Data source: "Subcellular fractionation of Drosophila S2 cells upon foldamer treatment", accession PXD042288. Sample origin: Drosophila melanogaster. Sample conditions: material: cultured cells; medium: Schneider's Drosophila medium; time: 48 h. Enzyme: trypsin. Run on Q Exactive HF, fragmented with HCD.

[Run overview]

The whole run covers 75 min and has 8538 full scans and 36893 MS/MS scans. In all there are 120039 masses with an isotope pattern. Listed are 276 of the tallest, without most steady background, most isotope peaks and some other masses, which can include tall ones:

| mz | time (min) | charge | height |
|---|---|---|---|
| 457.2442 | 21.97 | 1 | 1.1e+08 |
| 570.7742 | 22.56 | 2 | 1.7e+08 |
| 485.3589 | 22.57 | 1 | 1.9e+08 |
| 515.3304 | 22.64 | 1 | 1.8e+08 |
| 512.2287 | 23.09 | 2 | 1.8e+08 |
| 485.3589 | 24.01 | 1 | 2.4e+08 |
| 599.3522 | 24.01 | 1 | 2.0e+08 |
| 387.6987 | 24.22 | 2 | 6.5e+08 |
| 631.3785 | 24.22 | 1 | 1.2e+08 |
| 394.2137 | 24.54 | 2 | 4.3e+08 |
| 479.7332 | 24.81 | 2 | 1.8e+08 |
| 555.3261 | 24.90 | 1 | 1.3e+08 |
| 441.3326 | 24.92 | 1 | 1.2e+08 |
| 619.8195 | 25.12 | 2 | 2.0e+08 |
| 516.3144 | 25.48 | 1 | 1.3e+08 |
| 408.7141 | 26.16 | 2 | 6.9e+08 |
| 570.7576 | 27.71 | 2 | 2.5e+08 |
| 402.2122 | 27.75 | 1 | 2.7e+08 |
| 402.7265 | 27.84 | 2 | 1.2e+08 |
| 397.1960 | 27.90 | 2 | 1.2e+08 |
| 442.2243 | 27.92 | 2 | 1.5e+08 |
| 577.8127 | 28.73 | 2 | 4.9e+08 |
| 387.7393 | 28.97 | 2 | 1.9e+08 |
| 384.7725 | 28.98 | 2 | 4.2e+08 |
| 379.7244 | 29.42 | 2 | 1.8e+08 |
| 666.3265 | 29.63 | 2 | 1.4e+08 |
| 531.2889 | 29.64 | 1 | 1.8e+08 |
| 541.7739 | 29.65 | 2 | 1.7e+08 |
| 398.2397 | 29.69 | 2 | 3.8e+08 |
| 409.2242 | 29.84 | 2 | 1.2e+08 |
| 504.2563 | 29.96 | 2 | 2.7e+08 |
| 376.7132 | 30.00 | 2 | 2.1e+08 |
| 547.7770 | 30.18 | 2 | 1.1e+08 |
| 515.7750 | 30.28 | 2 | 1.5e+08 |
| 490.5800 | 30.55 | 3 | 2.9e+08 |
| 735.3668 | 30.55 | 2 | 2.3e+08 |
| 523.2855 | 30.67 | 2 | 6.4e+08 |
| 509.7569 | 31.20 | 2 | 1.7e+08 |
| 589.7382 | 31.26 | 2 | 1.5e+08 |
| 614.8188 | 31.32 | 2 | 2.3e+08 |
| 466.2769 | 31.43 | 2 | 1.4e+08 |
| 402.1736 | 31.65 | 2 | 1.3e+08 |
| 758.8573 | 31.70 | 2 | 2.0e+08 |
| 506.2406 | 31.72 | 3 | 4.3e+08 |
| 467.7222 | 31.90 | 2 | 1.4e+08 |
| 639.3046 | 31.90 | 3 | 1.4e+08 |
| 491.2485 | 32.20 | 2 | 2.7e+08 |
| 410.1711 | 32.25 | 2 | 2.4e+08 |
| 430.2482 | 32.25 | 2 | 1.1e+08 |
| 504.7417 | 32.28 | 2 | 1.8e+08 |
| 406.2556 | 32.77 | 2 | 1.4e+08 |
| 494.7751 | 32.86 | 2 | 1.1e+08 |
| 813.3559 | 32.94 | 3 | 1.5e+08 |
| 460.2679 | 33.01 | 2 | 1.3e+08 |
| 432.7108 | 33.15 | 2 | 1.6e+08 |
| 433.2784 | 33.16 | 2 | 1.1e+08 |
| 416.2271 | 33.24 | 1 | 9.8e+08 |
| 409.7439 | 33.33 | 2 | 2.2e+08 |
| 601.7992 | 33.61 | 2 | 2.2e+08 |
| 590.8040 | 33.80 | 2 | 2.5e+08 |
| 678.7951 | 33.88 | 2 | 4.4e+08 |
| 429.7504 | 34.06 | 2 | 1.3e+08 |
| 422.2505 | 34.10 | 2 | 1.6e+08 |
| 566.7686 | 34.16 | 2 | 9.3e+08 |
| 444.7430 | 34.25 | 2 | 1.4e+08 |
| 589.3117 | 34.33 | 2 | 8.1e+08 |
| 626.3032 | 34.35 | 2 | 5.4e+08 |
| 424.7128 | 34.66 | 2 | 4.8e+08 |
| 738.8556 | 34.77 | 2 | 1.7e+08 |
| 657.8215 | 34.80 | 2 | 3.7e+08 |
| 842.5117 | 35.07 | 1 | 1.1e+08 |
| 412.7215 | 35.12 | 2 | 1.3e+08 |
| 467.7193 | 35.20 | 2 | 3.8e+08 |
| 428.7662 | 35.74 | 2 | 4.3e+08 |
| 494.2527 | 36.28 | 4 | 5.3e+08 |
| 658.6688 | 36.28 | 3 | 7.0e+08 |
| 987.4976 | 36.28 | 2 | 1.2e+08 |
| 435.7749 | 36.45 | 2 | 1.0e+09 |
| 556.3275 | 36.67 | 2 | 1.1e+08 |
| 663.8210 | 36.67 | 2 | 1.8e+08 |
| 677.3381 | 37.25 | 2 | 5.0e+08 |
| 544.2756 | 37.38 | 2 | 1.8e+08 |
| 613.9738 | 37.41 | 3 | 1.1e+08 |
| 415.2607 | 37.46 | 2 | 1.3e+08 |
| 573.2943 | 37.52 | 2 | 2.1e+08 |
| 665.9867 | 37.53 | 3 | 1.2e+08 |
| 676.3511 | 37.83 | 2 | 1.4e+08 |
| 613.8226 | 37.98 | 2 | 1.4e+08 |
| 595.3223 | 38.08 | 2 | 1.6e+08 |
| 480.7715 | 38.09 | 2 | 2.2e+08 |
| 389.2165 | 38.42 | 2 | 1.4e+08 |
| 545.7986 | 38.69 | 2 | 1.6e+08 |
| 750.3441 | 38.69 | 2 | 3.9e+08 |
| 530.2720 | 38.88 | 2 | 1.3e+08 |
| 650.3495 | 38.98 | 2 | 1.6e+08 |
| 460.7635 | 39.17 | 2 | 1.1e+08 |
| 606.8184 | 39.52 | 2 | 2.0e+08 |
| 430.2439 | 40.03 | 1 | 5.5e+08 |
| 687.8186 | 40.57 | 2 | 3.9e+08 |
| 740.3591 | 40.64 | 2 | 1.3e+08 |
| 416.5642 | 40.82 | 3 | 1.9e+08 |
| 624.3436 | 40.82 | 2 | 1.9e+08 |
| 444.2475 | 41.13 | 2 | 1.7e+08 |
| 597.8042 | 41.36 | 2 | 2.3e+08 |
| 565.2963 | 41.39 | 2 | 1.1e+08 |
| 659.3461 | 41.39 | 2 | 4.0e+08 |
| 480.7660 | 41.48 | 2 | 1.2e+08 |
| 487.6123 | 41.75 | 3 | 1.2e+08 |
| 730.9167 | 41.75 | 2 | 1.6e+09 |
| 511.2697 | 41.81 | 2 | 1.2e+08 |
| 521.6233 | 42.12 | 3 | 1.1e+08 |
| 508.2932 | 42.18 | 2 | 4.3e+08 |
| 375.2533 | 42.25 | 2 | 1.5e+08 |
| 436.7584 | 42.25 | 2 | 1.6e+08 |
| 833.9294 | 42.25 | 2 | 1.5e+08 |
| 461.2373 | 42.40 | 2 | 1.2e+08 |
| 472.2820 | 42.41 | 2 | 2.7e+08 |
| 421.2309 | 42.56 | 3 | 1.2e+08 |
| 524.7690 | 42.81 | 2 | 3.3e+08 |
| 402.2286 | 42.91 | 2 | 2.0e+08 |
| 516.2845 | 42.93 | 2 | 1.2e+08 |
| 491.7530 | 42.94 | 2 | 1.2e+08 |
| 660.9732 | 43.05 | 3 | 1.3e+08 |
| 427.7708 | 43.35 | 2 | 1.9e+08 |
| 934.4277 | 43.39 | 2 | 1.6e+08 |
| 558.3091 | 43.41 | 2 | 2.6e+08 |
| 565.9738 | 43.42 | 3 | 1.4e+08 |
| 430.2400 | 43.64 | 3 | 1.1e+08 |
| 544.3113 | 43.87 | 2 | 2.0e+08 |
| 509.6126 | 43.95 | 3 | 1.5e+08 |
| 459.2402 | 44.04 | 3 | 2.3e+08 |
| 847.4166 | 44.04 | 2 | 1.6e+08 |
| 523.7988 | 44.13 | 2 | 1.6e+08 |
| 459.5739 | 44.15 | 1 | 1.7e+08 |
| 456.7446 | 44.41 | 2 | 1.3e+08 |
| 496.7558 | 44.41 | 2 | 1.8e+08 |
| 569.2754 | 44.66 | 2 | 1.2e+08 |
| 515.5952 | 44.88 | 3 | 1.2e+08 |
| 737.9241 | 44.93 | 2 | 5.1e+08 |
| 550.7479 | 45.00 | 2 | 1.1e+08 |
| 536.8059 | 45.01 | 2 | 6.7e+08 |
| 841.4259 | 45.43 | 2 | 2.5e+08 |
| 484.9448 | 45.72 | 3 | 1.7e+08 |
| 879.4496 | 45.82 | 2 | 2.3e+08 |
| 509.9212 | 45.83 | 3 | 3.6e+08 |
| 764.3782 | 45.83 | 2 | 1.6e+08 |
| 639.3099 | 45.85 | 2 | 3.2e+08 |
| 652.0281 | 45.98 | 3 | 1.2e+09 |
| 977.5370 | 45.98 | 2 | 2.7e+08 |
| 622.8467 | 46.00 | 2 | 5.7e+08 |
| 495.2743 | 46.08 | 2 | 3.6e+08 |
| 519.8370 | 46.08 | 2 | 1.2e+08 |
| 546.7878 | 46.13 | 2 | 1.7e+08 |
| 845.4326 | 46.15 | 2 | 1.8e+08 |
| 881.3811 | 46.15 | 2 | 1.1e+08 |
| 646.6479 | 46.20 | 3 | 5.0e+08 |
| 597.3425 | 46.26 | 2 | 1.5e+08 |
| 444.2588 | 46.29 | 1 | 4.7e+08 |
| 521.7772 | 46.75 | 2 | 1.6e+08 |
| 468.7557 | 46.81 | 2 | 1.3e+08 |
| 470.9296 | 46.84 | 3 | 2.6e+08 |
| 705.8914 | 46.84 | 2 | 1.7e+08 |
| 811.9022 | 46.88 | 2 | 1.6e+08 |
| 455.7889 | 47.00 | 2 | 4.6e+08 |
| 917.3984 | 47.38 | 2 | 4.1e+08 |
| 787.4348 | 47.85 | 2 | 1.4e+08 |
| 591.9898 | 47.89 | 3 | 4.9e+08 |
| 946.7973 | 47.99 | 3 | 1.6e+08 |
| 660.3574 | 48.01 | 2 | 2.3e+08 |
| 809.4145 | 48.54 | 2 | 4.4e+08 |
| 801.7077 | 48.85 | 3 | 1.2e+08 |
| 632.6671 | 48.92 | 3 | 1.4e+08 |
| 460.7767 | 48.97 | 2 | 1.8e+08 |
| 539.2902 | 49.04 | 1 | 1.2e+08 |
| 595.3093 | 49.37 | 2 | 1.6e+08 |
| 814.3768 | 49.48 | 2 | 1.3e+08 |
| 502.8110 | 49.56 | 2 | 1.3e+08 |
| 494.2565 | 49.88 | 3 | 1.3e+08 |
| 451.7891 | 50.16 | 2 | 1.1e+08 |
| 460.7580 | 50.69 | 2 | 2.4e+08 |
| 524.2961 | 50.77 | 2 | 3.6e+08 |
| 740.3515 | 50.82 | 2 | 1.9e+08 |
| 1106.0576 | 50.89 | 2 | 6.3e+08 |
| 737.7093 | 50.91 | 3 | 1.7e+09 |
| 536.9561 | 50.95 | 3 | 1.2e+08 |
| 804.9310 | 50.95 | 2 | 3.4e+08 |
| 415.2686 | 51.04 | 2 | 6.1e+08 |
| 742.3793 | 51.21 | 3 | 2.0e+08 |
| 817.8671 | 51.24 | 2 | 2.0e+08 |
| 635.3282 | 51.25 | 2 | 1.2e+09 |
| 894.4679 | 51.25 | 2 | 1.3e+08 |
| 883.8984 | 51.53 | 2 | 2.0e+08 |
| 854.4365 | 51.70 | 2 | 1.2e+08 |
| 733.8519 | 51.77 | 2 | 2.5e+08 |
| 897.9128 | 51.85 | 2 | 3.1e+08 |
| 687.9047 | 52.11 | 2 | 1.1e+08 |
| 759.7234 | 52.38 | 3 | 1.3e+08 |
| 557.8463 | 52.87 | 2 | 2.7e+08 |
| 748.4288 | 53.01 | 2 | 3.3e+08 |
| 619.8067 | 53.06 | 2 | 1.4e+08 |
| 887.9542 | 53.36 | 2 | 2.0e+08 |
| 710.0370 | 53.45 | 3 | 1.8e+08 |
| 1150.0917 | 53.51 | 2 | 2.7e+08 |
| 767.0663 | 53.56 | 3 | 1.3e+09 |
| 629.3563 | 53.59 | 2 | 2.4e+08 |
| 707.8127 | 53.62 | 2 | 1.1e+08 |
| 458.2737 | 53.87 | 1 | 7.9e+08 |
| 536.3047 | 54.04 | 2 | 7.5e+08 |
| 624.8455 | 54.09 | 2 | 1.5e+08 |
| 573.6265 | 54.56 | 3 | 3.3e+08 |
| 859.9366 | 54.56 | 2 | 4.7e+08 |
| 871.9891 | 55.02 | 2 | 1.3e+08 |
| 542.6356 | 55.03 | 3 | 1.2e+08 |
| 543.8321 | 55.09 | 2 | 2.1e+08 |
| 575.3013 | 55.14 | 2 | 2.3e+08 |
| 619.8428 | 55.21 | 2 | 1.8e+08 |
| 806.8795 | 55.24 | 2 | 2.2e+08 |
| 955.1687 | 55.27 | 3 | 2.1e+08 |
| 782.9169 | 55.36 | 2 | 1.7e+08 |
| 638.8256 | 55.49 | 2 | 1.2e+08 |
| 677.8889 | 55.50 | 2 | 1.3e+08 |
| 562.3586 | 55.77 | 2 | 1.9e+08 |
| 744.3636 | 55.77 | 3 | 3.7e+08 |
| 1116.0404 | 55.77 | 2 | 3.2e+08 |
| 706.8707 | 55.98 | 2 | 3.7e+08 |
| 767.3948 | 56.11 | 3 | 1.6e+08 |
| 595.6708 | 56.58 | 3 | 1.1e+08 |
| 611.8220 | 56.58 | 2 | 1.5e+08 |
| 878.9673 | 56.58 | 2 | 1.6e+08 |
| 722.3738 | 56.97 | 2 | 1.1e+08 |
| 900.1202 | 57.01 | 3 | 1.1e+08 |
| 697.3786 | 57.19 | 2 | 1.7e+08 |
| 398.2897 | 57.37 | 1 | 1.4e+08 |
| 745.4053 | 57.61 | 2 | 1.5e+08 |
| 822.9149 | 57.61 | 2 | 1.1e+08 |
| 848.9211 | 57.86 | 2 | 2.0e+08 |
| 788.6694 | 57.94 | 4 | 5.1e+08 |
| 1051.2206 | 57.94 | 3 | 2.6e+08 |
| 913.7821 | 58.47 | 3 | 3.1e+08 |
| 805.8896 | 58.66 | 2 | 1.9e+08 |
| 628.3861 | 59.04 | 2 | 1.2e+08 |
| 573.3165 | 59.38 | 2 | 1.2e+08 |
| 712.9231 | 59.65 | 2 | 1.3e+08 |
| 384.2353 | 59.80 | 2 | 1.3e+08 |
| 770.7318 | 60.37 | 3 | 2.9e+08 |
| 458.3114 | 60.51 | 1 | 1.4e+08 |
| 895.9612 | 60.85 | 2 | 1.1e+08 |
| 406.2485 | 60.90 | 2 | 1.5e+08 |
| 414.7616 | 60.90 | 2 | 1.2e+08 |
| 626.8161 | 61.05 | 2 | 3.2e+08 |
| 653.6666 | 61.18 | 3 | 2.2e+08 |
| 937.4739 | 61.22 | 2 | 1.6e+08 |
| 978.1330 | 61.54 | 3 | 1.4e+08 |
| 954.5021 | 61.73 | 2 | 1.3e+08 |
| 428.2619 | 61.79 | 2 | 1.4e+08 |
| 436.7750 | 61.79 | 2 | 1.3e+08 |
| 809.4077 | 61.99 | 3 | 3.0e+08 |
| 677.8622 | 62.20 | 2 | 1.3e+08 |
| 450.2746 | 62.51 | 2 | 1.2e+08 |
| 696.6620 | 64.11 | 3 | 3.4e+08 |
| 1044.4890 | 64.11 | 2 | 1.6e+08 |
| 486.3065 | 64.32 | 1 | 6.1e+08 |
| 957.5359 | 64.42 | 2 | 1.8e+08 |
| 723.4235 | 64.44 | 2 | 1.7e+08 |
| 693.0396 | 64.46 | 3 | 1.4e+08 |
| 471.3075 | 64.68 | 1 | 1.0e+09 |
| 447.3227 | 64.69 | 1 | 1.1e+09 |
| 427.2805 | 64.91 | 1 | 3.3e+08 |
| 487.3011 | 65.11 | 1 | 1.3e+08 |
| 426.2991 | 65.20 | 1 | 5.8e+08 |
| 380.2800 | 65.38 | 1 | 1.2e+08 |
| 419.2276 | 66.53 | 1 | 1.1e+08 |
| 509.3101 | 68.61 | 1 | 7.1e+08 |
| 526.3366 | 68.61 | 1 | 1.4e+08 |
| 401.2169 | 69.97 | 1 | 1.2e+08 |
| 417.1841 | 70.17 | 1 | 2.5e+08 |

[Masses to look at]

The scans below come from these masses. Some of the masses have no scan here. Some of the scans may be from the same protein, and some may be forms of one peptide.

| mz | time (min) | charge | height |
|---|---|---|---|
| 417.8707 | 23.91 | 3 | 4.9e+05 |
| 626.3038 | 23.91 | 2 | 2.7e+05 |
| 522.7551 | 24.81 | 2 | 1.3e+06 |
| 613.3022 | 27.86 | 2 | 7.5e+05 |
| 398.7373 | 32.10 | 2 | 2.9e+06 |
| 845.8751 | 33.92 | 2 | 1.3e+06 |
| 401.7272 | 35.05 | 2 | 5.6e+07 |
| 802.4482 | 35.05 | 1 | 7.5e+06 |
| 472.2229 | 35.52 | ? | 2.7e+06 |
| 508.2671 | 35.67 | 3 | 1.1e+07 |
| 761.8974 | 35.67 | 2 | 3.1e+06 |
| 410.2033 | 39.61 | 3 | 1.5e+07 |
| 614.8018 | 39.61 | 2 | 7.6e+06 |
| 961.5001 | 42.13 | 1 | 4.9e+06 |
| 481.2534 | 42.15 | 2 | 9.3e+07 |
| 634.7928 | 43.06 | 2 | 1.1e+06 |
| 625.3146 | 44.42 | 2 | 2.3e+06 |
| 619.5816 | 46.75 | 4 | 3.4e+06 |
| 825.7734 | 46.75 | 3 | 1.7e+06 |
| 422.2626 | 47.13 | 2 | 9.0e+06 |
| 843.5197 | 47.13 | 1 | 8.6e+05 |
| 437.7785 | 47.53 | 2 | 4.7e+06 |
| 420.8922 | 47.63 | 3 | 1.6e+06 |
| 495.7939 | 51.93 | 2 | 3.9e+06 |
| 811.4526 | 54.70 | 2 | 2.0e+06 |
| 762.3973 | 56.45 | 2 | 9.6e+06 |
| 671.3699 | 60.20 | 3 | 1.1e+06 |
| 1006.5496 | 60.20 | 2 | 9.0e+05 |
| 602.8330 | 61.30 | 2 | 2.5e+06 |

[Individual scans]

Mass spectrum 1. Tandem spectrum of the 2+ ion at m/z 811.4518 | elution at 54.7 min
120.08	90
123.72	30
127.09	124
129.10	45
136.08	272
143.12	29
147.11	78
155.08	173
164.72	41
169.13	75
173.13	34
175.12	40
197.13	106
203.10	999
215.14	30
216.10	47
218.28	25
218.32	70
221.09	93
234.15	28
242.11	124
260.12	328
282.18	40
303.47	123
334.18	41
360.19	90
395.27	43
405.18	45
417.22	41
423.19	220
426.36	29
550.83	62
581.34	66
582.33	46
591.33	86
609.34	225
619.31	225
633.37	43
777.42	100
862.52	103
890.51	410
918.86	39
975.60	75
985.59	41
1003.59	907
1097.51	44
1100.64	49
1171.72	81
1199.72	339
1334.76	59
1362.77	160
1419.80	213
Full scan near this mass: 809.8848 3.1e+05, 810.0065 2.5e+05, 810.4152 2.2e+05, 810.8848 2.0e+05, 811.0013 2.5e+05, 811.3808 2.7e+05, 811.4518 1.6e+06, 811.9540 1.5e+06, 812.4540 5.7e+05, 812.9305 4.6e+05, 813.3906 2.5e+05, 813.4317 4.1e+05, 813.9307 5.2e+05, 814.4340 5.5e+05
Marked peaks: 203.10 [y2] | 1003.59 [b10] | 890.51 [b9] | 1199.72 [b12] | 260.12 [y3] | 136.08 [imm Y] | 619.31 [y6] | 609.34 [b6] | 423.19 [y4] | 1419.80 [b14] | 155.08 [int(GP)] | 1362.77 [b13] | 127.09 [int(GP-CO)] | 242.11 [y3-H2O] | 197.13 [int(PV)] | 862.52 [a9] | 777.42 [b8] | 221.09 [int(YG)] | 360.19 [int(PVY)] | 591.33 [b6-H2O] | 1171.72 [a12] | 169.13 [int(PV-CO)] | 975.60 [a10] | 581.34 [a6] | 550.83 [b11^2] | 1100.64 [b11] | 405.18 [y4-H2O] | 395.27 [int(PALI)] | 985.59 [b10-H2O] | 417.22 [int(PVYG)] | 282.18 [int(PAL)] | 215.14 [int(IT)] | 143.12 [a2]
Best candidate: IGSITHPALIPVYGPS - 99%
From: Proteasome assembly chaperone 2 (Dmel\CG12321, Q9VEC2)

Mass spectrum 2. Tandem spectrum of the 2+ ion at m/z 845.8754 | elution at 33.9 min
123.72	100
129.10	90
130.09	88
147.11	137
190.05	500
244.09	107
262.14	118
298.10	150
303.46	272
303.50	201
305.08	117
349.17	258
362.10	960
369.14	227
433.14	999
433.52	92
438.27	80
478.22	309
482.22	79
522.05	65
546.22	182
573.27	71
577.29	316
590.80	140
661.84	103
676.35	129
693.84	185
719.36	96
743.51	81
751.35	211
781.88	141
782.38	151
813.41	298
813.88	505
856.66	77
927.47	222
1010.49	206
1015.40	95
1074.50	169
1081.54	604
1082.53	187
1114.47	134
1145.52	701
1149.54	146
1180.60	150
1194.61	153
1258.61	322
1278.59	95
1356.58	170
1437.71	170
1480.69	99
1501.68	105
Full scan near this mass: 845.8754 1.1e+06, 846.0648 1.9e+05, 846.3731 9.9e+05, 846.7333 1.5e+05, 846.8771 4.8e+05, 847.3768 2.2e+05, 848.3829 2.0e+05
Marked peaks: 433.14 [b4] | 362.10 [b3] | 1145.52 [y10] | 813.88 [precursor-CH4SO^2] | 190.05 [b1] | 1258.61 [y11] | 577.29 [y5] | 478.22 [y4] | 813.41 [y7] | 349.17 [y3] | 369.14 [b4-CH4SO] | 927.47 [y8] | 751.35 [y14^2] | 1010.49 [y9-CH4SO] | 693.84 [y13^2] | 546.22 [b5] | 1437.71 [y14-CH4SO] | 1074.50 [y9] | 1194.61 [y11-CH4SO] | 298.10 [b3-CH4SO] | 1149.54 [b11-CH4SO] | 147.11 [y1] | 1114.47 [b10] | 676.35 [y6] | 262.14 [y2] | 305.08 [b2] | 244.09 [int(DGA)] | 1501.68 [y14] | 661.84 [y13-CH4SO^2] | 719.36 [y14-CH4SO^2] | 1015.40 [b9] | 129.10 [y1-H2O] | 130.09 [y1-NH3] | 482.22 [b5-CH4SO] | 573.27 [y10^2]
Best candidate: (+42.01)-M(+15.99)DGAIAM(+15.99)NHVVESDK - 99%
From: RH61042p (Q8IGC1)

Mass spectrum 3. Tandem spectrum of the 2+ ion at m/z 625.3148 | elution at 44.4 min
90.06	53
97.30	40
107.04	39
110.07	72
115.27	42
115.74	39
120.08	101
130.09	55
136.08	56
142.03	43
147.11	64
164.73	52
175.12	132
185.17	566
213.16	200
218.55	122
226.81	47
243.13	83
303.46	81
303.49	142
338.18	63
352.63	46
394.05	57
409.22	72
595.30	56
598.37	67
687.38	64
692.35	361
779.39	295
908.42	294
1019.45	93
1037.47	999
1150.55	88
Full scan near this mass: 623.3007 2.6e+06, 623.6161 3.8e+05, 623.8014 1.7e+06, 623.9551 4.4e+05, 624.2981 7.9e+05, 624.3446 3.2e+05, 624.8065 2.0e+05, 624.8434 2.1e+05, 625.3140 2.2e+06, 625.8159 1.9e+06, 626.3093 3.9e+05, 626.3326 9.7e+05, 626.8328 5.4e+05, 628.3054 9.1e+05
Marked peaks: 1037.47 [y8] | 185.17 [a2] | 692.35 [y5] | 779.39 [y6] | 908.42 [y7] | 213.16 [b2] | 175.12 [y1] | 1019.45 [y8-H2O] | 1150.55 [y9] | 243.13 [int(IE)] | 409.22 [y3] | 338.18 [y2] | 136.08 [imm Y] | 595.30 [y4]
Best candidate: VIEESPWAYR - 99%
From: Proteasome assembly chaperone 2 (Dmel\CG12321, Q9VEC2)

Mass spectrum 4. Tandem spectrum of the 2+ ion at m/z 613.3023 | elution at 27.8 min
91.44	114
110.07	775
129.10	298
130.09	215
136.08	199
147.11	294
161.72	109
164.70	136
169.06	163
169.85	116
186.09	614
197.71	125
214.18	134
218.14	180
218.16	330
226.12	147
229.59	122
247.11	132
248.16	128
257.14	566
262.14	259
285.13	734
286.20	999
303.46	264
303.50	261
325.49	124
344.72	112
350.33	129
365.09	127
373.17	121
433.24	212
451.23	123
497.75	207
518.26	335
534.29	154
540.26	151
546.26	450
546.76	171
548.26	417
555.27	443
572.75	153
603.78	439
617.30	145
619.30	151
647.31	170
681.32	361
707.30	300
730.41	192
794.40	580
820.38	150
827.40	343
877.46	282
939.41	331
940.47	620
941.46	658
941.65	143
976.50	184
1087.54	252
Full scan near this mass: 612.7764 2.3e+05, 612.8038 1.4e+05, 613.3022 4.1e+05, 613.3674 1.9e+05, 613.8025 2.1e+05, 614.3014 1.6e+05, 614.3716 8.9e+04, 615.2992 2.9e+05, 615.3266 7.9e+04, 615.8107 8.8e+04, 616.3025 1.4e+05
Marked peaks: 186.09 [b2] | 794.40 [y7] | 681.32 [y6] | 129.10 [y1-H2O] | 147.11 [y1] | 130.09 [y1-NH3] | 433.24 [y4] | 730.41 [y7-CH4SO] | 169.06 [b2-NH3] | 534.29 [y5] | 248.16 [y2]
Best candidate: ANVM(+15.99)LM(+15.99)TANTK - 99%
From: RH61042p (Q8IGC1)

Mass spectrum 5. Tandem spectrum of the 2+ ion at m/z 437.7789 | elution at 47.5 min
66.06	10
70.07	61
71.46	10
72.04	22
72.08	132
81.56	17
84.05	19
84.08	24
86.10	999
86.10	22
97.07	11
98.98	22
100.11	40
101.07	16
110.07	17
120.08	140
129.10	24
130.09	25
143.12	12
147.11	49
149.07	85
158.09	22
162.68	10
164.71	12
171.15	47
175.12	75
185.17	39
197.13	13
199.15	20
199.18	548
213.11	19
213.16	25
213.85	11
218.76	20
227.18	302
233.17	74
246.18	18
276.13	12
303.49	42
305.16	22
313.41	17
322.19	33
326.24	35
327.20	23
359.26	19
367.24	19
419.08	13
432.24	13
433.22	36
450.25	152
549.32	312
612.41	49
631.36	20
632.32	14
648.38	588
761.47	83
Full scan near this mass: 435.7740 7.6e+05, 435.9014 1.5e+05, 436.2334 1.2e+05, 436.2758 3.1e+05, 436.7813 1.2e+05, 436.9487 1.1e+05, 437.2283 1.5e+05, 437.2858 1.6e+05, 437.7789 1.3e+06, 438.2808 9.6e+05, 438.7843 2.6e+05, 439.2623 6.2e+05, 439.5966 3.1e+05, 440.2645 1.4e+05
Marked peaks: 86.10 [imm L/I] | 648.38 [y5] | 199.18 [a2] | 549.32 [y4] | 227.18 [b2] | 450.25 [y3] | 120.08 [imm F] | 72.08 [imm V] | 761.47 [y6] | 175.12 [y1] | 185.17 [int(LV-CO)] | 433.22 [y3-NH3] | 326.24 [b3] | 322.19 [y2] | 213.16 [int(LV)] | 327.20 [int(VVQ)] | 158.09 [y1-NH3] | 305.16 [y2-NH3] | 631.36 [y5-NH3] | 84.05 [imm Q-NH3] | 101.07 [imm Q]
Best candidate: LLVVQFR - 99%
From: Proteasome assembly chaperone 2 (Dmel\CG12321, Q9VEC2)

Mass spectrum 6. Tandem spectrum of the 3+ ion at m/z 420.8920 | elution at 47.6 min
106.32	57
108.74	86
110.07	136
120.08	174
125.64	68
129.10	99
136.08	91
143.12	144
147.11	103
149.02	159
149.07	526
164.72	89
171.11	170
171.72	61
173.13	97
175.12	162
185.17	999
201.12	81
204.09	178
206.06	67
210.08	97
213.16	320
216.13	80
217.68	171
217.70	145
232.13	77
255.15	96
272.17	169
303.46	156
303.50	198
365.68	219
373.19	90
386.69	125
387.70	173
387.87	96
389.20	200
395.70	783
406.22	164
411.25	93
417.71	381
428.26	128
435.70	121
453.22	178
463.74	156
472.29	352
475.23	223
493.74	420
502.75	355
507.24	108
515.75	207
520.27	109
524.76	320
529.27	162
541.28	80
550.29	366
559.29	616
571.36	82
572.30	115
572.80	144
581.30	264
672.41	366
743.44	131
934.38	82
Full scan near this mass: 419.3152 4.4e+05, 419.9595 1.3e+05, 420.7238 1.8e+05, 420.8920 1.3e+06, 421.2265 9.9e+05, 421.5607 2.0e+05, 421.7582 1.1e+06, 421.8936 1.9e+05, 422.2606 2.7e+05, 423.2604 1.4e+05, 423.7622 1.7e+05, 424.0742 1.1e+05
Marked peaks: none made
Best candidate: no confident match

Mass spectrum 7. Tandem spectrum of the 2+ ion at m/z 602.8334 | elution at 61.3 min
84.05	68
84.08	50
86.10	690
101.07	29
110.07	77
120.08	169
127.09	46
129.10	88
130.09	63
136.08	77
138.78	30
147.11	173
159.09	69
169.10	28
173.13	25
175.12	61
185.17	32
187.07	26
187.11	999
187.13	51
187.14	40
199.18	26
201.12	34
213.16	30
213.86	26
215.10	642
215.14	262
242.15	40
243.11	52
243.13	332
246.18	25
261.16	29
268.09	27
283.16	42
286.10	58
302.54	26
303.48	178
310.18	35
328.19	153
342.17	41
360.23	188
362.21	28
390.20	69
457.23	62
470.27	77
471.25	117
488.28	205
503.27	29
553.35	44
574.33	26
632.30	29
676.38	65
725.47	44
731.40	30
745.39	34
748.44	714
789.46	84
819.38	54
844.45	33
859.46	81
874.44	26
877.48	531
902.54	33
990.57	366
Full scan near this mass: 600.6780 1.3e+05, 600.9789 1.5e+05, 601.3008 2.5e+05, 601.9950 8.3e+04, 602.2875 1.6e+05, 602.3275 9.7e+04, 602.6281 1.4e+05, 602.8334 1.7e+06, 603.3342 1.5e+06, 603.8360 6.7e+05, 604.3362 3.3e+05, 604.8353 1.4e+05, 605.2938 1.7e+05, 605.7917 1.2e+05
Marked peaks: 187.11 [a2] | 748.44 [y6] | 86.10 [imm L/I] | 215.10 [b2] | 877.48 [y7] | 990.57 [y8] | 243.13 [int(LE)] | 215.14 [int(LE-CO)] | 488.28 [y4] | 360.23 [y3] | 147.11 [y1] | 120.08 [imm F] | 328.19 [b3] | 129.10 [y1-H2O] | 859.46 [y7-H2O] | 470.27 [y4-H2O] | 390.20 [int(LEF)] | 84.05 [imm E-H2O] | 130.09 [y1-NH3] | 457.23 [b4] | 243.11 [int(QN)] | 84.08 [imm K-NH3] | 242.15 [int(LQ)] | 310.18 [b3-H2O] | 185.17 [int(VL-CO)] | 213.16 [int(VL)] | 261.16 [int(FL)] | 101.07 [imm Q] | 246.18 [y2]
Best candidate: DVLEFLQNVK - 99%
From: Carboxylic ester hydrolase (alpha-Est7, Q9VIB5)

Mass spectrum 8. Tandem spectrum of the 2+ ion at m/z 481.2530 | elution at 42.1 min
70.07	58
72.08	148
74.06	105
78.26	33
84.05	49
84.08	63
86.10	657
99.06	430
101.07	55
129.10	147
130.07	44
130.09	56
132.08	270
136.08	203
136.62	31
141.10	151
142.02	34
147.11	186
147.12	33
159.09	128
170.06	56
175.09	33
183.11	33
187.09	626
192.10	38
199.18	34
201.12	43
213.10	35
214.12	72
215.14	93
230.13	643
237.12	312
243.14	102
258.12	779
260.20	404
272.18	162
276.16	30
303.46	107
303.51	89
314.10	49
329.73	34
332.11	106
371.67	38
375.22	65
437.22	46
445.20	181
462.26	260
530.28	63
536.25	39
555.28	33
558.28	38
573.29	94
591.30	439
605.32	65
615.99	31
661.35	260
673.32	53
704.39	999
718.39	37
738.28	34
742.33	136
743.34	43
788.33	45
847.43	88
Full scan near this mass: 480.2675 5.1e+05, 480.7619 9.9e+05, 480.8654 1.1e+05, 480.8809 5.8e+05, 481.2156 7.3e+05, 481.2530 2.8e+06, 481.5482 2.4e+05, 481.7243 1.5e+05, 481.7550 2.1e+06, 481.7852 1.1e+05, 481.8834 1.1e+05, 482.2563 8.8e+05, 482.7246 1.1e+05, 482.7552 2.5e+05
Marked peaks: 704.39 [y6] | 258.12 [b2] | 86.10 [imm L/I] | 230.13 [a2] | 591.30 [y5] | 260.20 [y2] | 462.26 [y4] | 147.11 [y1] | 445.20 [int(IESD)] | 129.10 [y1-H2O] | 159.09 [imm W] | 332.11 [int(ESD)] | 243.14 [int(IE)] | 573.29 [y5-H2O] | 215.14 [int(IE-CO)] | 375.22 [y3] | 84.08 [imm K-NH3] | 130.09 [y1-NH3] | 84.05 [imm E-H2O] | 314.10 [int(ESD-H2O)] | 437.22 [y7-NH3^2]
Best candidate: AWIESDLK - 99%
From: a variant or close relative of Large ribosomal subunit protein eL14 (RpL14, P55841)

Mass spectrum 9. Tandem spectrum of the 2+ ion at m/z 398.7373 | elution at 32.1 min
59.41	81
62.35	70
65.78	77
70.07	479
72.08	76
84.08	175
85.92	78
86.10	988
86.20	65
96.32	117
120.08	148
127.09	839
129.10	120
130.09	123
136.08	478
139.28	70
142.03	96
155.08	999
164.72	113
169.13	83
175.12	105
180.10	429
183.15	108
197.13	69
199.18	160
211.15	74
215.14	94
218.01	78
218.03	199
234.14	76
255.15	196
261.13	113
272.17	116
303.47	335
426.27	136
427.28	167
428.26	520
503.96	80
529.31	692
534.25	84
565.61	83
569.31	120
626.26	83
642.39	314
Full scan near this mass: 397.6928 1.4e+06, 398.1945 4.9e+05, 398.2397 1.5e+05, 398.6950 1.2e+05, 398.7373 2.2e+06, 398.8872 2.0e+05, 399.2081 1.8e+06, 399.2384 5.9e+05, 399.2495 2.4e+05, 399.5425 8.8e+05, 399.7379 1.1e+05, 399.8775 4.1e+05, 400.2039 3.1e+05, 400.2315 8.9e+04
Marked peaks: 155.08 [b2] | 86.10 [imm L/I] | 127.09 [a2] | 529.31 [y5] | 428.26 [y4] | 70.07 [imm P] | 642.39 [y6] | 255.15 [y2-NH3] | 272.17 [y2] | 183.15 [int(PL-CO)] | 175.12 [y1] | 215.14 [int(LT)] | 169.13 [int(VP-CO)] | 72.08 [imm V] | 211.15 [int(PL)] | 197.13 [int(VP)]
Best candidate: GPLTGVPR - 99%
From: Large ribosomal subunit protein eL14 (RpL14, P55841)

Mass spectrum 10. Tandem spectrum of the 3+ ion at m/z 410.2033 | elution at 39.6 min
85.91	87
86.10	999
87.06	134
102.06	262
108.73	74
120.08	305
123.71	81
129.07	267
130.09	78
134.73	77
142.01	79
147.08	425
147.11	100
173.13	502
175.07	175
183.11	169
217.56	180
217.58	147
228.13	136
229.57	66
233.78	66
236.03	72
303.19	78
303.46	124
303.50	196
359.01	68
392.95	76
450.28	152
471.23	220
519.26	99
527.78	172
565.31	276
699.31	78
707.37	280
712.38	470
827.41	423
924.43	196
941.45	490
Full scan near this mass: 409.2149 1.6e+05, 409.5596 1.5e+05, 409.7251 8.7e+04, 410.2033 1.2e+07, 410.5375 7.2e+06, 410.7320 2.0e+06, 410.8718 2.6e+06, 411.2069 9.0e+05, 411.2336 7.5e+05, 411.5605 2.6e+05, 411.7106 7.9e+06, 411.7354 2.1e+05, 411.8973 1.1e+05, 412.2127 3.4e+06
Marked peaks: 86.10 [imm L/I] | 941.45 [y7] | 712.38 [y5] | 147.08 [a2] | 827.41 [y6] | 120.08 [imm F] | 565.31 [y4] | 471.23 [y7^2] | 924.43 [y7-NH3] | 175.07 [b2] | 527.78 [y8^2] | 450.28 [y3] | 228.13 [int(LN)] | 87.06 [imm N] | 147.11 [y1] | 519.26 [y8-NH3^2] | 130.09 [y1-NH3]
Best candidate: SSLNDFDRFK - 99%
From: Large ribosomal subunit protein eL14 (RpL14, P55841)

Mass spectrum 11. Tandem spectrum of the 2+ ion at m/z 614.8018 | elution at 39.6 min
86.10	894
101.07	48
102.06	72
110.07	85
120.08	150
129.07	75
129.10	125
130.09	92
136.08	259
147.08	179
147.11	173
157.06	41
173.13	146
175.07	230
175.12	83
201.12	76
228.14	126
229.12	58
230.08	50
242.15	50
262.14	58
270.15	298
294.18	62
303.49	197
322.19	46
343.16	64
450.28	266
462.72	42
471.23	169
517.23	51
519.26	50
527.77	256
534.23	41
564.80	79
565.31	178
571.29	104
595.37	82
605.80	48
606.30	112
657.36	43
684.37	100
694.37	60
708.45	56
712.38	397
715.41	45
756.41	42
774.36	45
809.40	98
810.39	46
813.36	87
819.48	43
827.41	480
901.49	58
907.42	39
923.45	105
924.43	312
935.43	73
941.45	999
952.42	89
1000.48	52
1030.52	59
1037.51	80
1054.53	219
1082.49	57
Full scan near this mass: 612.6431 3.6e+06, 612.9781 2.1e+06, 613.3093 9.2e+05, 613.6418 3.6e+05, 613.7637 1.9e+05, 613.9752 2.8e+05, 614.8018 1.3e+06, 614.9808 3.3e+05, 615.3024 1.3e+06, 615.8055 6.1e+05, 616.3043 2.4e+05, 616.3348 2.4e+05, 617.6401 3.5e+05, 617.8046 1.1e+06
Same neutral mass as scan 10, in a different charge state and at about the same time. Recurring here: scan 10's y1, y3, y4, y5, y6, y7, y7^2 and y8^2.
Marked peaks: 941.45 [y7] | 86.10 [imm L/I] | 827.41 [y6] | 712.38 [y5] | 924.43 [y7-NH3] | 270.15 [b3-H2O] | 450.28 [y3] | 527.77 [y8^2] | 175.07 [b2] | 1054.53 [y8] | 147.08 [a2] | 565.31 [y4] | 147.11 [y1] | 471.23 [y7^2] | 120.08 [imm F] | 173.13 [int(SL-CO)] | 228.14 [int(LN)] | 129.10 [y1-H2O] | 923.45 [y7-H2O] | 571.29 [y9^2] | 809.40 [y6-H2O] | 130.09 [y1-NH3] | 1037.51 [y8-NH3] | 201.12 [int(SL)] | 935.43 [b8] | 343.16 [int(LND)] | 294.18 [y2] | 694.37 [y5-H2O] | 1082.49 [b9] | 519.26 [y8-NH3^2] | 230.08 [int(ND)] | 605.80 [precursor-H2O^2] | 462.72 [y7-NH3^2] | 157.06 [b2-H2O] | 534.23 [int(DFDR)]
Best candidate: SSLNDFDRFK - 99%
From: Large ribosomal subunit protein eL14 (RpL14, P55841)

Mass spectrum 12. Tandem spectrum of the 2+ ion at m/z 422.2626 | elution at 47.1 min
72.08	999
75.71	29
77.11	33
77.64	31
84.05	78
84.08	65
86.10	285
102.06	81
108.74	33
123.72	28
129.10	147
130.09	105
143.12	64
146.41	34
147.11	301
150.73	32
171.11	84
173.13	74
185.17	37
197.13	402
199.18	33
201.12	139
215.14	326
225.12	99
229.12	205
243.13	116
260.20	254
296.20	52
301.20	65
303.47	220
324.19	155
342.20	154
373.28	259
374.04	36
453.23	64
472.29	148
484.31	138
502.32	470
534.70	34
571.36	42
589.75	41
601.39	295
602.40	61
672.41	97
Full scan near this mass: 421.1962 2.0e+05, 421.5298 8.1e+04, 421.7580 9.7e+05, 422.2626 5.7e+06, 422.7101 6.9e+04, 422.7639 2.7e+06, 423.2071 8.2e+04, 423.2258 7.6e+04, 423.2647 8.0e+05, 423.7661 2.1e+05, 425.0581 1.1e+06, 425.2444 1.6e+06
Marked peaks: 72.08 [imm V] | 502.32 [y4] | 215.14 [a2] | 147.11 [y1] | 601.39 [y5] | 86.10 [imm L/I] | 373.28 [y3] | 260.20 [y2] | 229.12 [int(VE)] | 324.19 [b3-H2O] | 342.20 [b3] | 129.10 [y1-H2O] | 201.12 [int(VE-CO)] | 484.31 [y4-H2O] | 243.13 [b2] | 130.09 [y1-NH3] | 225.12 [b2-H2O] | 102.06 [a1] | 84.05 [imm E-H2O] | 84.08 [imm K-NH3] | 301.20 [y5^2] | 453.23 [b4-H2O]
Best candidate: ELVELLK - 98%
From: Proteasome assembly chaperone 2 (Dmel\CG12321, Q9VEC2) (or a close relative)

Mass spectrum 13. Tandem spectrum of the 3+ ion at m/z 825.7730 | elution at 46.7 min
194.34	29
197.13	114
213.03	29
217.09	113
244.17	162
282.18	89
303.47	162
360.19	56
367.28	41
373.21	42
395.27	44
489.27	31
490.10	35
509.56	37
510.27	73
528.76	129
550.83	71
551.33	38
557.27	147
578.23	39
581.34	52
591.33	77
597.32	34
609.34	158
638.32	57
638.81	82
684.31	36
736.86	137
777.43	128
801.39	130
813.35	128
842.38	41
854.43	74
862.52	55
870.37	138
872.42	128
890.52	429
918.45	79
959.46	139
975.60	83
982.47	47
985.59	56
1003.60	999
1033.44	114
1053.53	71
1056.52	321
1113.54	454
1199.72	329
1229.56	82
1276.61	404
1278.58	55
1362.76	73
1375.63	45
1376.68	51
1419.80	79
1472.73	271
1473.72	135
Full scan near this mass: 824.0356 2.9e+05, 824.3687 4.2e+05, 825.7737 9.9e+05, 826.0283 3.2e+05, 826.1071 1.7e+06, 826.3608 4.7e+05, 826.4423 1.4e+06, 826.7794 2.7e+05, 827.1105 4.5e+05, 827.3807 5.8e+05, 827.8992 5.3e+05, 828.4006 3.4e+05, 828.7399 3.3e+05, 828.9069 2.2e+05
Against scan 1, this peptide measures about 853.41 Da heavier. The peaks in common include that scan's b6, b8, b9, b10, b11^2, b12, b13 and b14. Shifted by that mass: scan 1's y2 to 1056.52 (y9 here), y3 to 1113.54 (y10 here), y4 to 1276.61 (y11 here), y6 to 1472.73 (y13 here).
Marked peaks: 1003.60 [b10] | 1113.54 [y10] | 890.52 [b9] | 1276.61 [y11] | 1199.72 [b12] | 1056.52 [y9] | 1472.73 [y13] | 244.17 [y2] | 609.34 [b6] | 557.27 [y10^2] | 959.46 [y8] | 736.86 [y13^2] | 801.39 [y6] | 528.76 [y9^2] | 777.43 [b8] | 872.42 [y7] | 197.13 [int(PV)] | 282.18 [int(PAL)] | 975.60 [a10] | 638.81 [y11^2] | 1419.80 [b14] | 591.33 [b6-H2O] | 854.43 [y7-H2O] | 510.27 [y4] | 1362.76 [b13] | 550.83 [b11^2] | 638.32 [y5] | 360.19 [int(PVY)] | 985.59 [b10-H2O] | 862.52 [a9] | 581.34 [a6] | 395.27 [int(PALI)] | 373.21 [y3] | 684.31 [int(PSAYQH)]
Best candidate: IGSITHPALIPVYGPSAYQHEPK - 99%
From: Proteasome assembly chaperone 2 (Dmel\CG12321, Q9VEC2)

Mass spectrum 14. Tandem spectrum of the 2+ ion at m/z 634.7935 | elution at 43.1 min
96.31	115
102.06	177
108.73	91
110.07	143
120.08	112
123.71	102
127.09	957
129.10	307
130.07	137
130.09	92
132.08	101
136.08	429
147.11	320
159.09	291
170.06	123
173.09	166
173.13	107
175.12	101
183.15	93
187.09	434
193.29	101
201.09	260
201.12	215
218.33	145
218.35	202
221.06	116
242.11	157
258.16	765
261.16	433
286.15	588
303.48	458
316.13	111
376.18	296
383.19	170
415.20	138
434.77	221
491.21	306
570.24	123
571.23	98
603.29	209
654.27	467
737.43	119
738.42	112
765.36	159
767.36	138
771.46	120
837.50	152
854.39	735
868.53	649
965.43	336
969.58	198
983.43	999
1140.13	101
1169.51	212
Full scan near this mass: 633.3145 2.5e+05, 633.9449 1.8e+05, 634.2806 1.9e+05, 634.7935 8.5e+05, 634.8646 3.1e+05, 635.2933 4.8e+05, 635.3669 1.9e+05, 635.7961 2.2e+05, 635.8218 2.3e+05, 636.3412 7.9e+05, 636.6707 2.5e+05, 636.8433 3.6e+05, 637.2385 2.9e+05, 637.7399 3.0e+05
Marked peaks: 983.43 [y8] | 258.16 [a2] | 854.39 [y7] | 286.15 [b2] | 654.27 [y5] | 261.16 [y2] | 136.08 [imm Y] | 965.43 [y8-H2O] | 147.11 [y1] | 129.10 [y1-H2O] | 491.21 [y4] | 376.18 [y3] | 159.09 [imm W] | 201.12 [int(SL)] | 1169.51 [y9] | 102.06 [imm E] | 415.20 [b3] | 767.36 [y6] | 316.13 [int(WE)] | 173.13 [int(SL-CO)] | 130.09 [y1-NH3]
Best candidate: VWESLYDDNK - 99%
From: Carboxylic ester hydrolase (alpha-Est7, Q9VIB5)

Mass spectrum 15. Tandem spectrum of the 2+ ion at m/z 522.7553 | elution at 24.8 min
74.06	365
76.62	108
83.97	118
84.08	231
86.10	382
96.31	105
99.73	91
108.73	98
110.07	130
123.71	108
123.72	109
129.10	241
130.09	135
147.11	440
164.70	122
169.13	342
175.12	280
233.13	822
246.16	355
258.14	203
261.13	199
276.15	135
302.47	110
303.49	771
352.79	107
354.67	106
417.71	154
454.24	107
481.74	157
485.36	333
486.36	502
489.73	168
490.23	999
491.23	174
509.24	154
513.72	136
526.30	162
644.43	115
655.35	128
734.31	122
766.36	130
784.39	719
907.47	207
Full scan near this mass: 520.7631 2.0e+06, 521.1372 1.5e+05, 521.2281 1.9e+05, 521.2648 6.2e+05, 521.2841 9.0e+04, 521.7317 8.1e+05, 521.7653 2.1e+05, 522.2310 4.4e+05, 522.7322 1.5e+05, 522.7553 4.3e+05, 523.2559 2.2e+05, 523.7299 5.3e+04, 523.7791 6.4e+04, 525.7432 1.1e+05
Marked peaks: 233.13 [a2] | 784.39 [y6] | 147.11 [y1] | 86.10 [imm L/I] | 129.10 [y1-H2O] | 84.08 [imm K-NH3] | 258.14 [y2-H2O] | 261.13 [b2] | 526.30 [y4] | 509.24 [int(IEEH)] | 276.15 [y2] | 130.09 [y1-NH3] | 110.07 [imm H] | 766.36 [y6-H2O] | 655.35 [y5]
Best candidate: M(+15.99)IEEHIEK - 99%
From: RH61042p (Q8IGC1)

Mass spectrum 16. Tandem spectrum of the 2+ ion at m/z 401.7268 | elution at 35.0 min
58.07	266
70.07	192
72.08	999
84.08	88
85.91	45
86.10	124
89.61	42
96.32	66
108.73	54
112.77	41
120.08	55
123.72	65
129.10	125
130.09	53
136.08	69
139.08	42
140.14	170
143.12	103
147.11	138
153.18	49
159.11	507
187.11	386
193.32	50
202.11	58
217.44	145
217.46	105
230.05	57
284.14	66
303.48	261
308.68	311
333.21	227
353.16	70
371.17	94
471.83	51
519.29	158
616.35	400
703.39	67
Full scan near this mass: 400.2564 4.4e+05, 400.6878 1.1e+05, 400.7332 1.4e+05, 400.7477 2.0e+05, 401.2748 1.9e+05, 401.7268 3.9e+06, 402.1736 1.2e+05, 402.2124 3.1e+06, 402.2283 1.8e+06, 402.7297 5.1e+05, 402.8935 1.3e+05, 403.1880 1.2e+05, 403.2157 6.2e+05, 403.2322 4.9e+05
Marked peaks: 72.08 [imm V] | 159.11 [a2] | 616.35 [y5] | 187.11 [b2] | 308.68 [y5^2] | 333.21 [y3] | 70.07 [imm P] | 519.29 [y4] | 147.11 [y1] | 129.10 [y1-H2O] | 371.17 [int(SPW)] | 84.08 [imm K-NH3] | 353.16 [int(SPW-H2O)] | 703.39 [y6] | 284.14 [int(PW)] | 130.09 [y1-NH3]
Best candidate: VSPWSVK - 99%
From: Large ribosomal subunit protein eL14 (RpL14, P55841)

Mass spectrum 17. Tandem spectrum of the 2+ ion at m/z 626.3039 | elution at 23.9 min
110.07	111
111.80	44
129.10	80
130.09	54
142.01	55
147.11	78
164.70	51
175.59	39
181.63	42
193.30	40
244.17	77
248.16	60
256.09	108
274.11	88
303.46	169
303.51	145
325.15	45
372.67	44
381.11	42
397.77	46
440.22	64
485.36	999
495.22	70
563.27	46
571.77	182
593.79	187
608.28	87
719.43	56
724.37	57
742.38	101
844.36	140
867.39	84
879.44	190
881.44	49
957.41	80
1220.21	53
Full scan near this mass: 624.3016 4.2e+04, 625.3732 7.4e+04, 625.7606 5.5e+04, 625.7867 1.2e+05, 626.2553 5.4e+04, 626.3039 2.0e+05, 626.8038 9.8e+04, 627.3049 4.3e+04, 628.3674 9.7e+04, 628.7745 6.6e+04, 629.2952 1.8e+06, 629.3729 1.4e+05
Marked peaks: 879.44 [y7] | 110.07 [imm H] | 256.09 [b3-H2O] | 742.38 [y6] | 274.11 [b3] | 867.39 [b8] | 129.10 [y1-H2O] | 147.11 [y1] | 495.22 [int(HDIE)] | 440.22 [y7^2] | 248.16 [y2] | 724.37 [y6-H2O] | 130.09 [y1-NH3]
Best candidate: GTDVHDIEHTK - 99%
From: nicotinamidase (Naam, Q9VDU7)

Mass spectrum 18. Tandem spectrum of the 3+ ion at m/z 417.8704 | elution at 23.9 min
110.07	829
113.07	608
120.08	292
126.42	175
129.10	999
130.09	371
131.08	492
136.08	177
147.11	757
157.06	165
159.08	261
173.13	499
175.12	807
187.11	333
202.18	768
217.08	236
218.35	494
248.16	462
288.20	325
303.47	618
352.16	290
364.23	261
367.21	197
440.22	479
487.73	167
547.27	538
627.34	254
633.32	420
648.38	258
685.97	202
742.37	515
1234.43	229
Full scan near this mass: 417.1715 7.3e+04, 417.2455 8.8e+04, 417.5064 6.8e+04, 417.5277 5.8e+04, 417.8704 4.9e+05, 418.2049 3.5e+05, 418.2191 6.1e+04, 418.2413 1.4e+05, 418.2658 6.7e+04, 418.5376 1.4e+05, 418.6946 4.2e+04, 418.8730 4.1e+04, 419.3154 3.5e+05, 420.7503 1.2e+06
The same neutral mass as scan 17, in a different charge state and at about the same time. The peaks in common include scan 17's y1, y2, y6 and y7^2.
Marked peaks: 129.10 [y1-H2O] | 110.07 [imm H] | 147.11 [y1] | 547.27 [y9^2] | 742.37 [y6] | 131.08 [a2] | 440.22 [y7^2] | 248.16 [y2] | 130.09 [y1-NH3] | 352.16 [int(DVH)] | 159.08 [b2] | 627.34 [y5]
Best candidate: GTDVHDIEHTK - 99%
From: nicotinamidase (Naam, Q9VDU7)

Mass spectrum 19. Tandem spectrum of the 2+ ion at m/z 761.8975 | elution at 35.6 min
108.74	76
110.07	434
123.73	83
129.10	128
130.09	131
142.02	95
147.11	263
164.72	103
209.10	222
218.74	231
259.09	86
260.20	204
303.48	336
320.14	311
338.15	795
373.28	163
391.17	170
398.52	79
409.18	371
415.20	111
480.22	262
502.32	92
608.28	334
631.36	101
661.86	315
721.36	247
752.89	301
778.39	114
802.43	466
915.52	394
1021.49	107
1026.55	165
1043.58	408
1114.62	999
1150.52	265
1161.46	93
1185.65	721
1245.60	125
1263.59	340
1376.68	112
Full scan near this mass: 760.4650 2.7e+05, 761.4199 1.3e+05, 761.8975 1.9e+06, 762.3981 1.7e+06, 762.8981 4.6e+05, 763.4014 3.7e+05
Marked peaks: 1114.62 [y10] | 338.15 [b3] | 1185.65 [y11] | 802.43 [y7] | 110.07 [imm H] | 1043.58 [y9] | 915.52 [y8] | 409.18 [b4] | 1263.59 [b12] | 608.28 [b6] | 661.86 [y12^2] | 320.14 [b3-H2O] | 752.89 [precursor-H2O^2] | 1150.52 [b11] | 147.11 [y1] | 480.22 [b5] | 721.36 [b7] | 209.10 [int(AH)] | 260.20 [y2] | 391.17 [b4-H2O] | 1026.55 [y9-NH3] | 373.28 [y3] | 130.09 [y1-NH3] | 129.10 [y1-H2O] | 1245.60 [b12-H2O] | 778.39 [b8] | 1376.68 [b13] | 1021.49 [b10] | 631.36 [y5] | 502.32 [y4] | 259.09 [int(EE)]
Best candidate: EAHAAQLGNEELIK - 99%
From: Proteasome assembly chaperone 2 (Dmel\CG12321, Q9VEC2)

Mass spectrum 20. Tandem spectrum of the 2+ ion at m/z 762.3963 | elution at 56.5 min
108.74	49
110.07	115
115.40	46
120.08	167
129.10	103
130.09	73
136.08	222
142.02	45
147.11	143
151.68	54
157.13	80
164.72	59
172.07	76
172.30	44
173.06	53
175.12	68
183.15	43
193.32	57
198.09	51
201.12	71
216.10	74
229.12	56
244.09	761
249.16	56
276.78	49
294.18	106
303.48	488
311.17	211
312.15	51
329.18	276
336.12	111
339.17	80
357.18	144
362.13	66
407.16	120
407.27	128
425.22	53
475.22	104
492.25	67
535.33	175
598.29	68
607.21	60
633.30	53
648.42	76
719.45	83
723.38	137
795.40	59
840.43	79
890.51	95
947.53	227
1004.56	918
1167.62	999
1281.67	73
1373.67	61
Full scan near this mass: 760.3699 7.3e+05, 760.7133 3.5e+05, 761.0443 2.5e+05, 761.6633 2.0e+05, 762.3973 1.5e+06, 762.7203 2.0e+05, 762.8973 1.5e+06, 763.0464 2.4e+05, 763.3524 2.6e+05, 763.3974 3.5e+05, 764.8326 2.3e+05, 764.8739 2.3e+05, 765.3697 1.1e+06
Marked peaks: 1167.62 [y11] | 1004.56 [y10] | 244.09 [b3] | 329.18 [a4] | 947.53 [y9] | 136.08 [imm Y] | 535.33 [y4] | 120.08 [imm F] | 357.18 [b4] | 147.11 [y1] | 407.27 [y3] | 294.18 [y2] | 129.10 [y1-H2O] | 890.51 [y8] | 719.45 [y6] | 339.17 [b4-H2O] | 172.07 [int(GN)] | 648.42 [y5] | 216.10 [a3] | 130.09 [y1-NH3] | 173.06 [b2]
Best candidate: GDAIYGGGNALQLFK - 99%
From: Proteasome assembly chaperone 2 (Dmel\CG12321, Q9VEC2)

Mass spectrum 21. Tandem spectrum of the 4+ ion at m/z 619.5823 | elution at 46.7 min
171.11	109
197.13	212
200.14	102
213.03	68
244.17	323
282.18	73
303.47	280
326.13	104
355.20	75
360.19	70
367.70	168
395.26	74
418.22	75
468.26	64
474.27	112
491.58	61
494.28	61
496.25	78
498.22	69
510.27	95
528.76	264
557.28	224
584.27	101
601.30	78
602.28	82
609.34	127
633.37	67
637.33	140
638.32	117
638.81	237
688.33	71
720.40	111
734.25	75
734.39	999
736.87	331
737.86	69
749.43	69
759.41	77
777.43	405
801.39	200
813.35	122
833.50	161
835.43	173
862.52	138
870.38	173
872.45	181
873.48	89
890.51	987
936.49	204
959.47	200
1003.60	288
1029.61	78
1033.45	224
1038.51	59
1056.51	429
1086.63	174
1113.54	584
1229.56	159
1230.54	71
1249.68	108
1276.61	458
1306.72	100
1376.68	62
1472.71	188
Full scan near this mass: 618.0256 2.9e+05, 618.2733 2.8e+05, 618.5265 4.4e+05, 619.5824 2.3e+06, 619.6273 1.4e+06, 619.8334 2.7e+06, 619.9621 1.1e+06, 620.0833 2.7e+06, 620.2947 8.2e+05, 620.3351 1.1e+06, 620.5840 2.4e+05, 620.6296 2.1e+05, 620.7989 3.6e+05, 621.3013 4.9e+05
Same neutral mass as scan 13, in a different charge state and at about the same time. The peaks in common include that scan's y9, y9^2, y10, y10^2, y11, y11^2, y13 and y13^2.
Marked peaks: 890.51 [b9] | 1113.54 [y10] | 1276.61 [y11] | 1056.51 [y9] | 777.43 [b8] | 736.87 [y13^2] | 244.17 [y2] | 1003.60 [b10] | 528.76 [y9^2] | 638.81 [y11^2] | 557.28 [y10^2] | 197.13 [int(PV)] | 959.47 [y8] | 801.39 [y6] | 1472.71 [y13] | 862.52 [a9] | 609.34 [b6] | 638.32 [y5] | 171.11 [b2] | 510.27 [y4] | 601.30 [int(PVYGPS)] | 759.41 [b8-H2O] | 355.20 [y3-H2O] | 395.26 [int(PALI)] | 282.18 [int(PAL)] | 688.33 [y12^2] | 360.19 [int(PVY)] | 749.43 [a8] | 491.58 [y13^3] | 1038.51 [y9-H2O]
Best candidate: IGSITHPALIPVYGPSAYQHEPK - 99%
From: Proteasome assembly chaperone 2 (Dmel\CG12321, Q9VEC2)

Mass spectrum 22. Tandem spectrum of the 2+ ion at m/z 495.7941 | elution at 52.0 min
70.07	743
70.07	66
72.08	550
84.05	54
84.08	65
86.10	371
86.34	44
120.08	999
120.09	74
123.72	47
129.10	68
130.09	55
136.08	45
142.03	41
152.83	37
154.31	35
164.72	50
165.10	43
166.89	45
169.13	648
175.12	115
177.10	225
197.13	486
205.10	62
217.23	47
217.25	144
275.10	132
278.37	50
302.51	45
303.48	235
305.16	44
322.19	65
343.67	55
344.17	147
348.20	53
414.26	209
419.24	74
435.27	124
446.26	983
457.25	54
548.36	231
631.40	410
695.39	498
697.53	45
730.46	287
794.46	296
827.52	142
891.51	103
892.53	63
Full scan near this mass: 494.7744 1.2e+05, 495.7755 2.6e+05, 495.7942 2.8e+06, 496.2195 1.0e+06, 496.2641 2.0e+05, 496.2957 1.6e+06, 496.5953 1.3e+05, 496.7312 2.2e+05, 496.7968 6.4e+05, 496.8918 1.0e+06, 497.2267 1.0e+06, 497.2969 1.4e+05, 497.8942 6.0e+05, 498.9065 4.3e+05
Marked peaks: 120.08 [imm F] | 446.26 [y7^2] | 70.07 [imm P] | 169.13 [a2] | 72.08 [imm V] | 695.39 [y5] | 197.13 [b2] | 631.40 [y5-CH4SO] | 86.10 [imm L/I] | 794.46 [y6] | 730.46 [y6-CH4SO] | 548.36 [y4] | 414.26 [y7-CH4SO^2] | 344.17 [int(PVM(+15.99))] | 827.52 [y7-CH4SO] | 435.27 [y3] | 175.12 [y1] | 891.51 [y7] | 322.19 [y2] | 457.25 [int(PVM(+15.99)L)] | 348.20 [y5^2] | 305.16 [y2-NH3]
Best candidate: VPVM(+15.99)LLFR - 99%
From: Proteasome assembly chaperone 2 (Dmel\CG12321, Q9VEC2)

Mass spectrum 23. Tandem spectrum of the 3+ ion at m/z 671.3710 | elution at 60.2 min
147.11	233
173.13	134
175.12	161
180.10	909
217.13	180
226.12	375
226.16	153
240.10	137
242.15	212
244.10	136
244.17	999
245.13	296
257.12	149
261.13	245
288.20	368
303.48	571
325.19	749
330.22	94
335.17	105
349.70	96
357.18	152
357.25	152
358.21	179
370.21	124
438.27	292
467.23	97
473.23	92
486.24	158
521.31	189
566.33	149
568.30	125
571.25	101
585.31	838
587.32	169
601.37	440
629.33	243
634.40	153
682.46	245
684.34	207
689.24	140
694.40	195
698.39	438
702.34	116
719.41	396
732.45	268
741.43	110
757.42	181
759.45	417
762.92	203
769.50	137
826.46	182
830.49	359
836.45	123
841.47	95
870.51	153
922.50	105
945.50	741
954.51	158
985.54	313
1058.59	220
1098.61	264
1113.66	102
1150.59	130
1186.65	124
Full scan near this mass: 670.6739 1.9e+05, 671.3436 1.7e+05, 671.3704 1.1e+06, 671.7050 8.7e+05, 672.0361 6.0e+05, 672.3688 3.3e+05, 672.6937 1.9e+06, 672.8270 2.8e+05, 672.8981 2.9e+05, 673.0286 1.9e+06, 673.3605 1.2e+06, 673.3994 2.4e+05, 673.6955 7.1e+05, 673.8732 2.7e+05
Marked peaks: 244.17 [y2] | 585.31 [b5] | 325.19 [int(PQV)] | 945.50 [y9] | 601.37 [y5] | 698.39 [b6] | 759.45 [y7] | 830.49 [y8] | 438.27 [int(PQVL)] | 261.13 [b2] | 147.11 [y1] | 1058.59 [y10] | 694.40 [int(PQVLQQ)] | 826.46 [b7] | 358.21 [int(PFI)] | 486.24 [b4] | 954.51 [b8] | 226.16 [y2-H2O] | 634.40 [b6-CH4SO] | 357.18 [int(QLD)] | 357.25 [y3] | 566.33 [int(PQVLQ)] | 1186.65 [y11] | 370.21 [int(LQQ)] | 741.43 [y7-H2O]
Best candidate: LM(+15.99)PQVLQQLDAGTPFIPK - 99%
From: Carboxylic ester hydrolase (alpha-Est7, Q9VIB5)

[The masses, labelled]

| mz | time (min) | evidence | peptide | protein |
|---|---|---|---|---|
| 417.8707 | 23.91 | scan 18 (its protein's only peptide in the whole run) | GTDVHDIEHTK | Naam (rests on one peptide) |
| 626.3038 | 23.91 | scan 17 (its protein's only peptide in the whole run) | GTDVHDIEHTK | Naam (rests on one peptide) |
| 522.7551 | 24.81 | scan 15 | M(+15.99)IEEHIEK | RH61042p (Q8IGC1) |
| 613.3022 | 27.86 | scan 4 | ANVM(+15.99)LM(+15.99)TANTK | RH61042p (Q8IGC1) |
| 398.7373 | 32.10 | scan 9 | GPLTGVPR | RpL14 |
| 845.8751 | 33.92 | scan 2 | (+42.01)-M(+15.99)DGAIAM(+15.99)NHVVESDK | RH61042p (Q8IGC1) |
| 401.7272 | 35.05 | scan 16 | VSPWSVK | RpL14 |
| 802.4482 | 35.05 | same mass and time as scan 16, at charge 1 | VSPWSVK | RpL14 |
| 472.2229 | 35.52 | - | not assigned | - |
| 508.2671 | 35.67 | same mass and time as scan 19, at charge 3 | EAHAAQLGNEELIK | Proteasome assembly chaperone 2 (Q9VEC2) |
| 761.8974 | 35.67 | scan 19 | EAHAAQLGNEELIK | Proteasome assembly chaperone 2 (Q9VEC2) |
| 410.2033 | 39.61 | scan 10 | SSLNDFDRFK | RpL14 |
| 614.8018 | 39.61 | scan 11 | SSLNDFDRFK | RpL14 |
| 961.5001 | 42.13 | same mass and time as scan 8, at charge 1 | AWIESDLK | a variant or close relative of RpL14 |
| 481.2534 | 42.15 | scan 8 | AWIESDLK | a variant or close relative of RpL14 |
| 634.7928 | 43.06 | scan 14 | VWESLYDDNK | alpha-Est7 |
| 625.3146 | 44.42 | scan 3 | VIEESPWAYR | Proteasome assembly chaperone 2 (Q9VEC2) |
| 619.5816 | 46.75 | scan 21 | IGSITHPALIPVYGPSAYQHEPK | Proteasome assembly chaperone 2 (Q9VEC2) |
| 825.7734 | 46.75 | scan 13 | IGSITHPALIPVYGPSAYQHEPK | Proteasome assembly chaperone 2 (Q9VEC2) |
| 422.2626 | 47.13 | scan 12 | ELVELLK | Proteasome assembly chaperone 2 (Q9VEC2) (or a close relative) |
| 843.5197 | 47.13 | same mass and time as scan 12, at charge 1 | ELVELLK | Proteasome assembly chaperone 2 (Q9VEC2) (or a close relative) |
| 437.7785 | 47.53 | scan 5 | LLVVQFR | Proteasome assembly chaperone 2 (Q9VEC2) |
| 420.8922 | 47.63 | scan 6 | not assigned | - |
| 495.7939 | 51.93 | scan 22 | VPVM(+15.99)LLFR | Proteasome assembly chaperone 2 (Q9VEC2) |
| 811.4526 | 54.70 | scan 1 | IGSITHPALIPVYGPS | Proteasome assembly chaperone 2 (Q9VEC2) |
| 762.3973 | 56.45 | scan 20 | GDAIYGGGNALQLFK | Proteasome assembly chaperone 2 (Q9VEC2) |
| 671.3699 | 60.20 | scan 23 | LM(+15.99)PQVLQQLDAGTPFIPK | alpha-Est7 |
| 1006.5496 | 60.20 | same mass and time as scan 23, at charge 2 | LM(+15.99)PQVLQQLDAGTPFIPK | alpha-Est7 |
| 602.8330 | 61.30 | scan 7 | DVLEFLQNVK | alpha-Est7 |

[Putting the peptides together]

- Scans 1, 3, 5, 12, 13, 19, 20, 21 and 22: 8 peptides of Proteasome assembly chaperone 2 (Dmel\CG12321, Q9VEC2). These scans cover residues 45-67, 83-89, 103-109, 127-136, 143-156, 162-176 and 183-190 of its 247 residues. 1 of the peptides could also come from a close relative.
- Scans 2, 4 and 15: 3 peptides of RH61042p (Q8IGC1). These scans cover residues 1-15, 42-49 and 67-77 of its 88 residues.
- Scans 7, 14 and 23: 3 peptides of Carboxylic ester hydrolase (alpha-Est7, Q9VIB5). These scans cover residues 278-287, 362-379 and 559-568 of its 572 residues.
- Scans 8, 9, 10, 11 and 16: 4 peptides of Large ribosomal subunit protein eL14 (RpL14, P55841) or of its close relatives.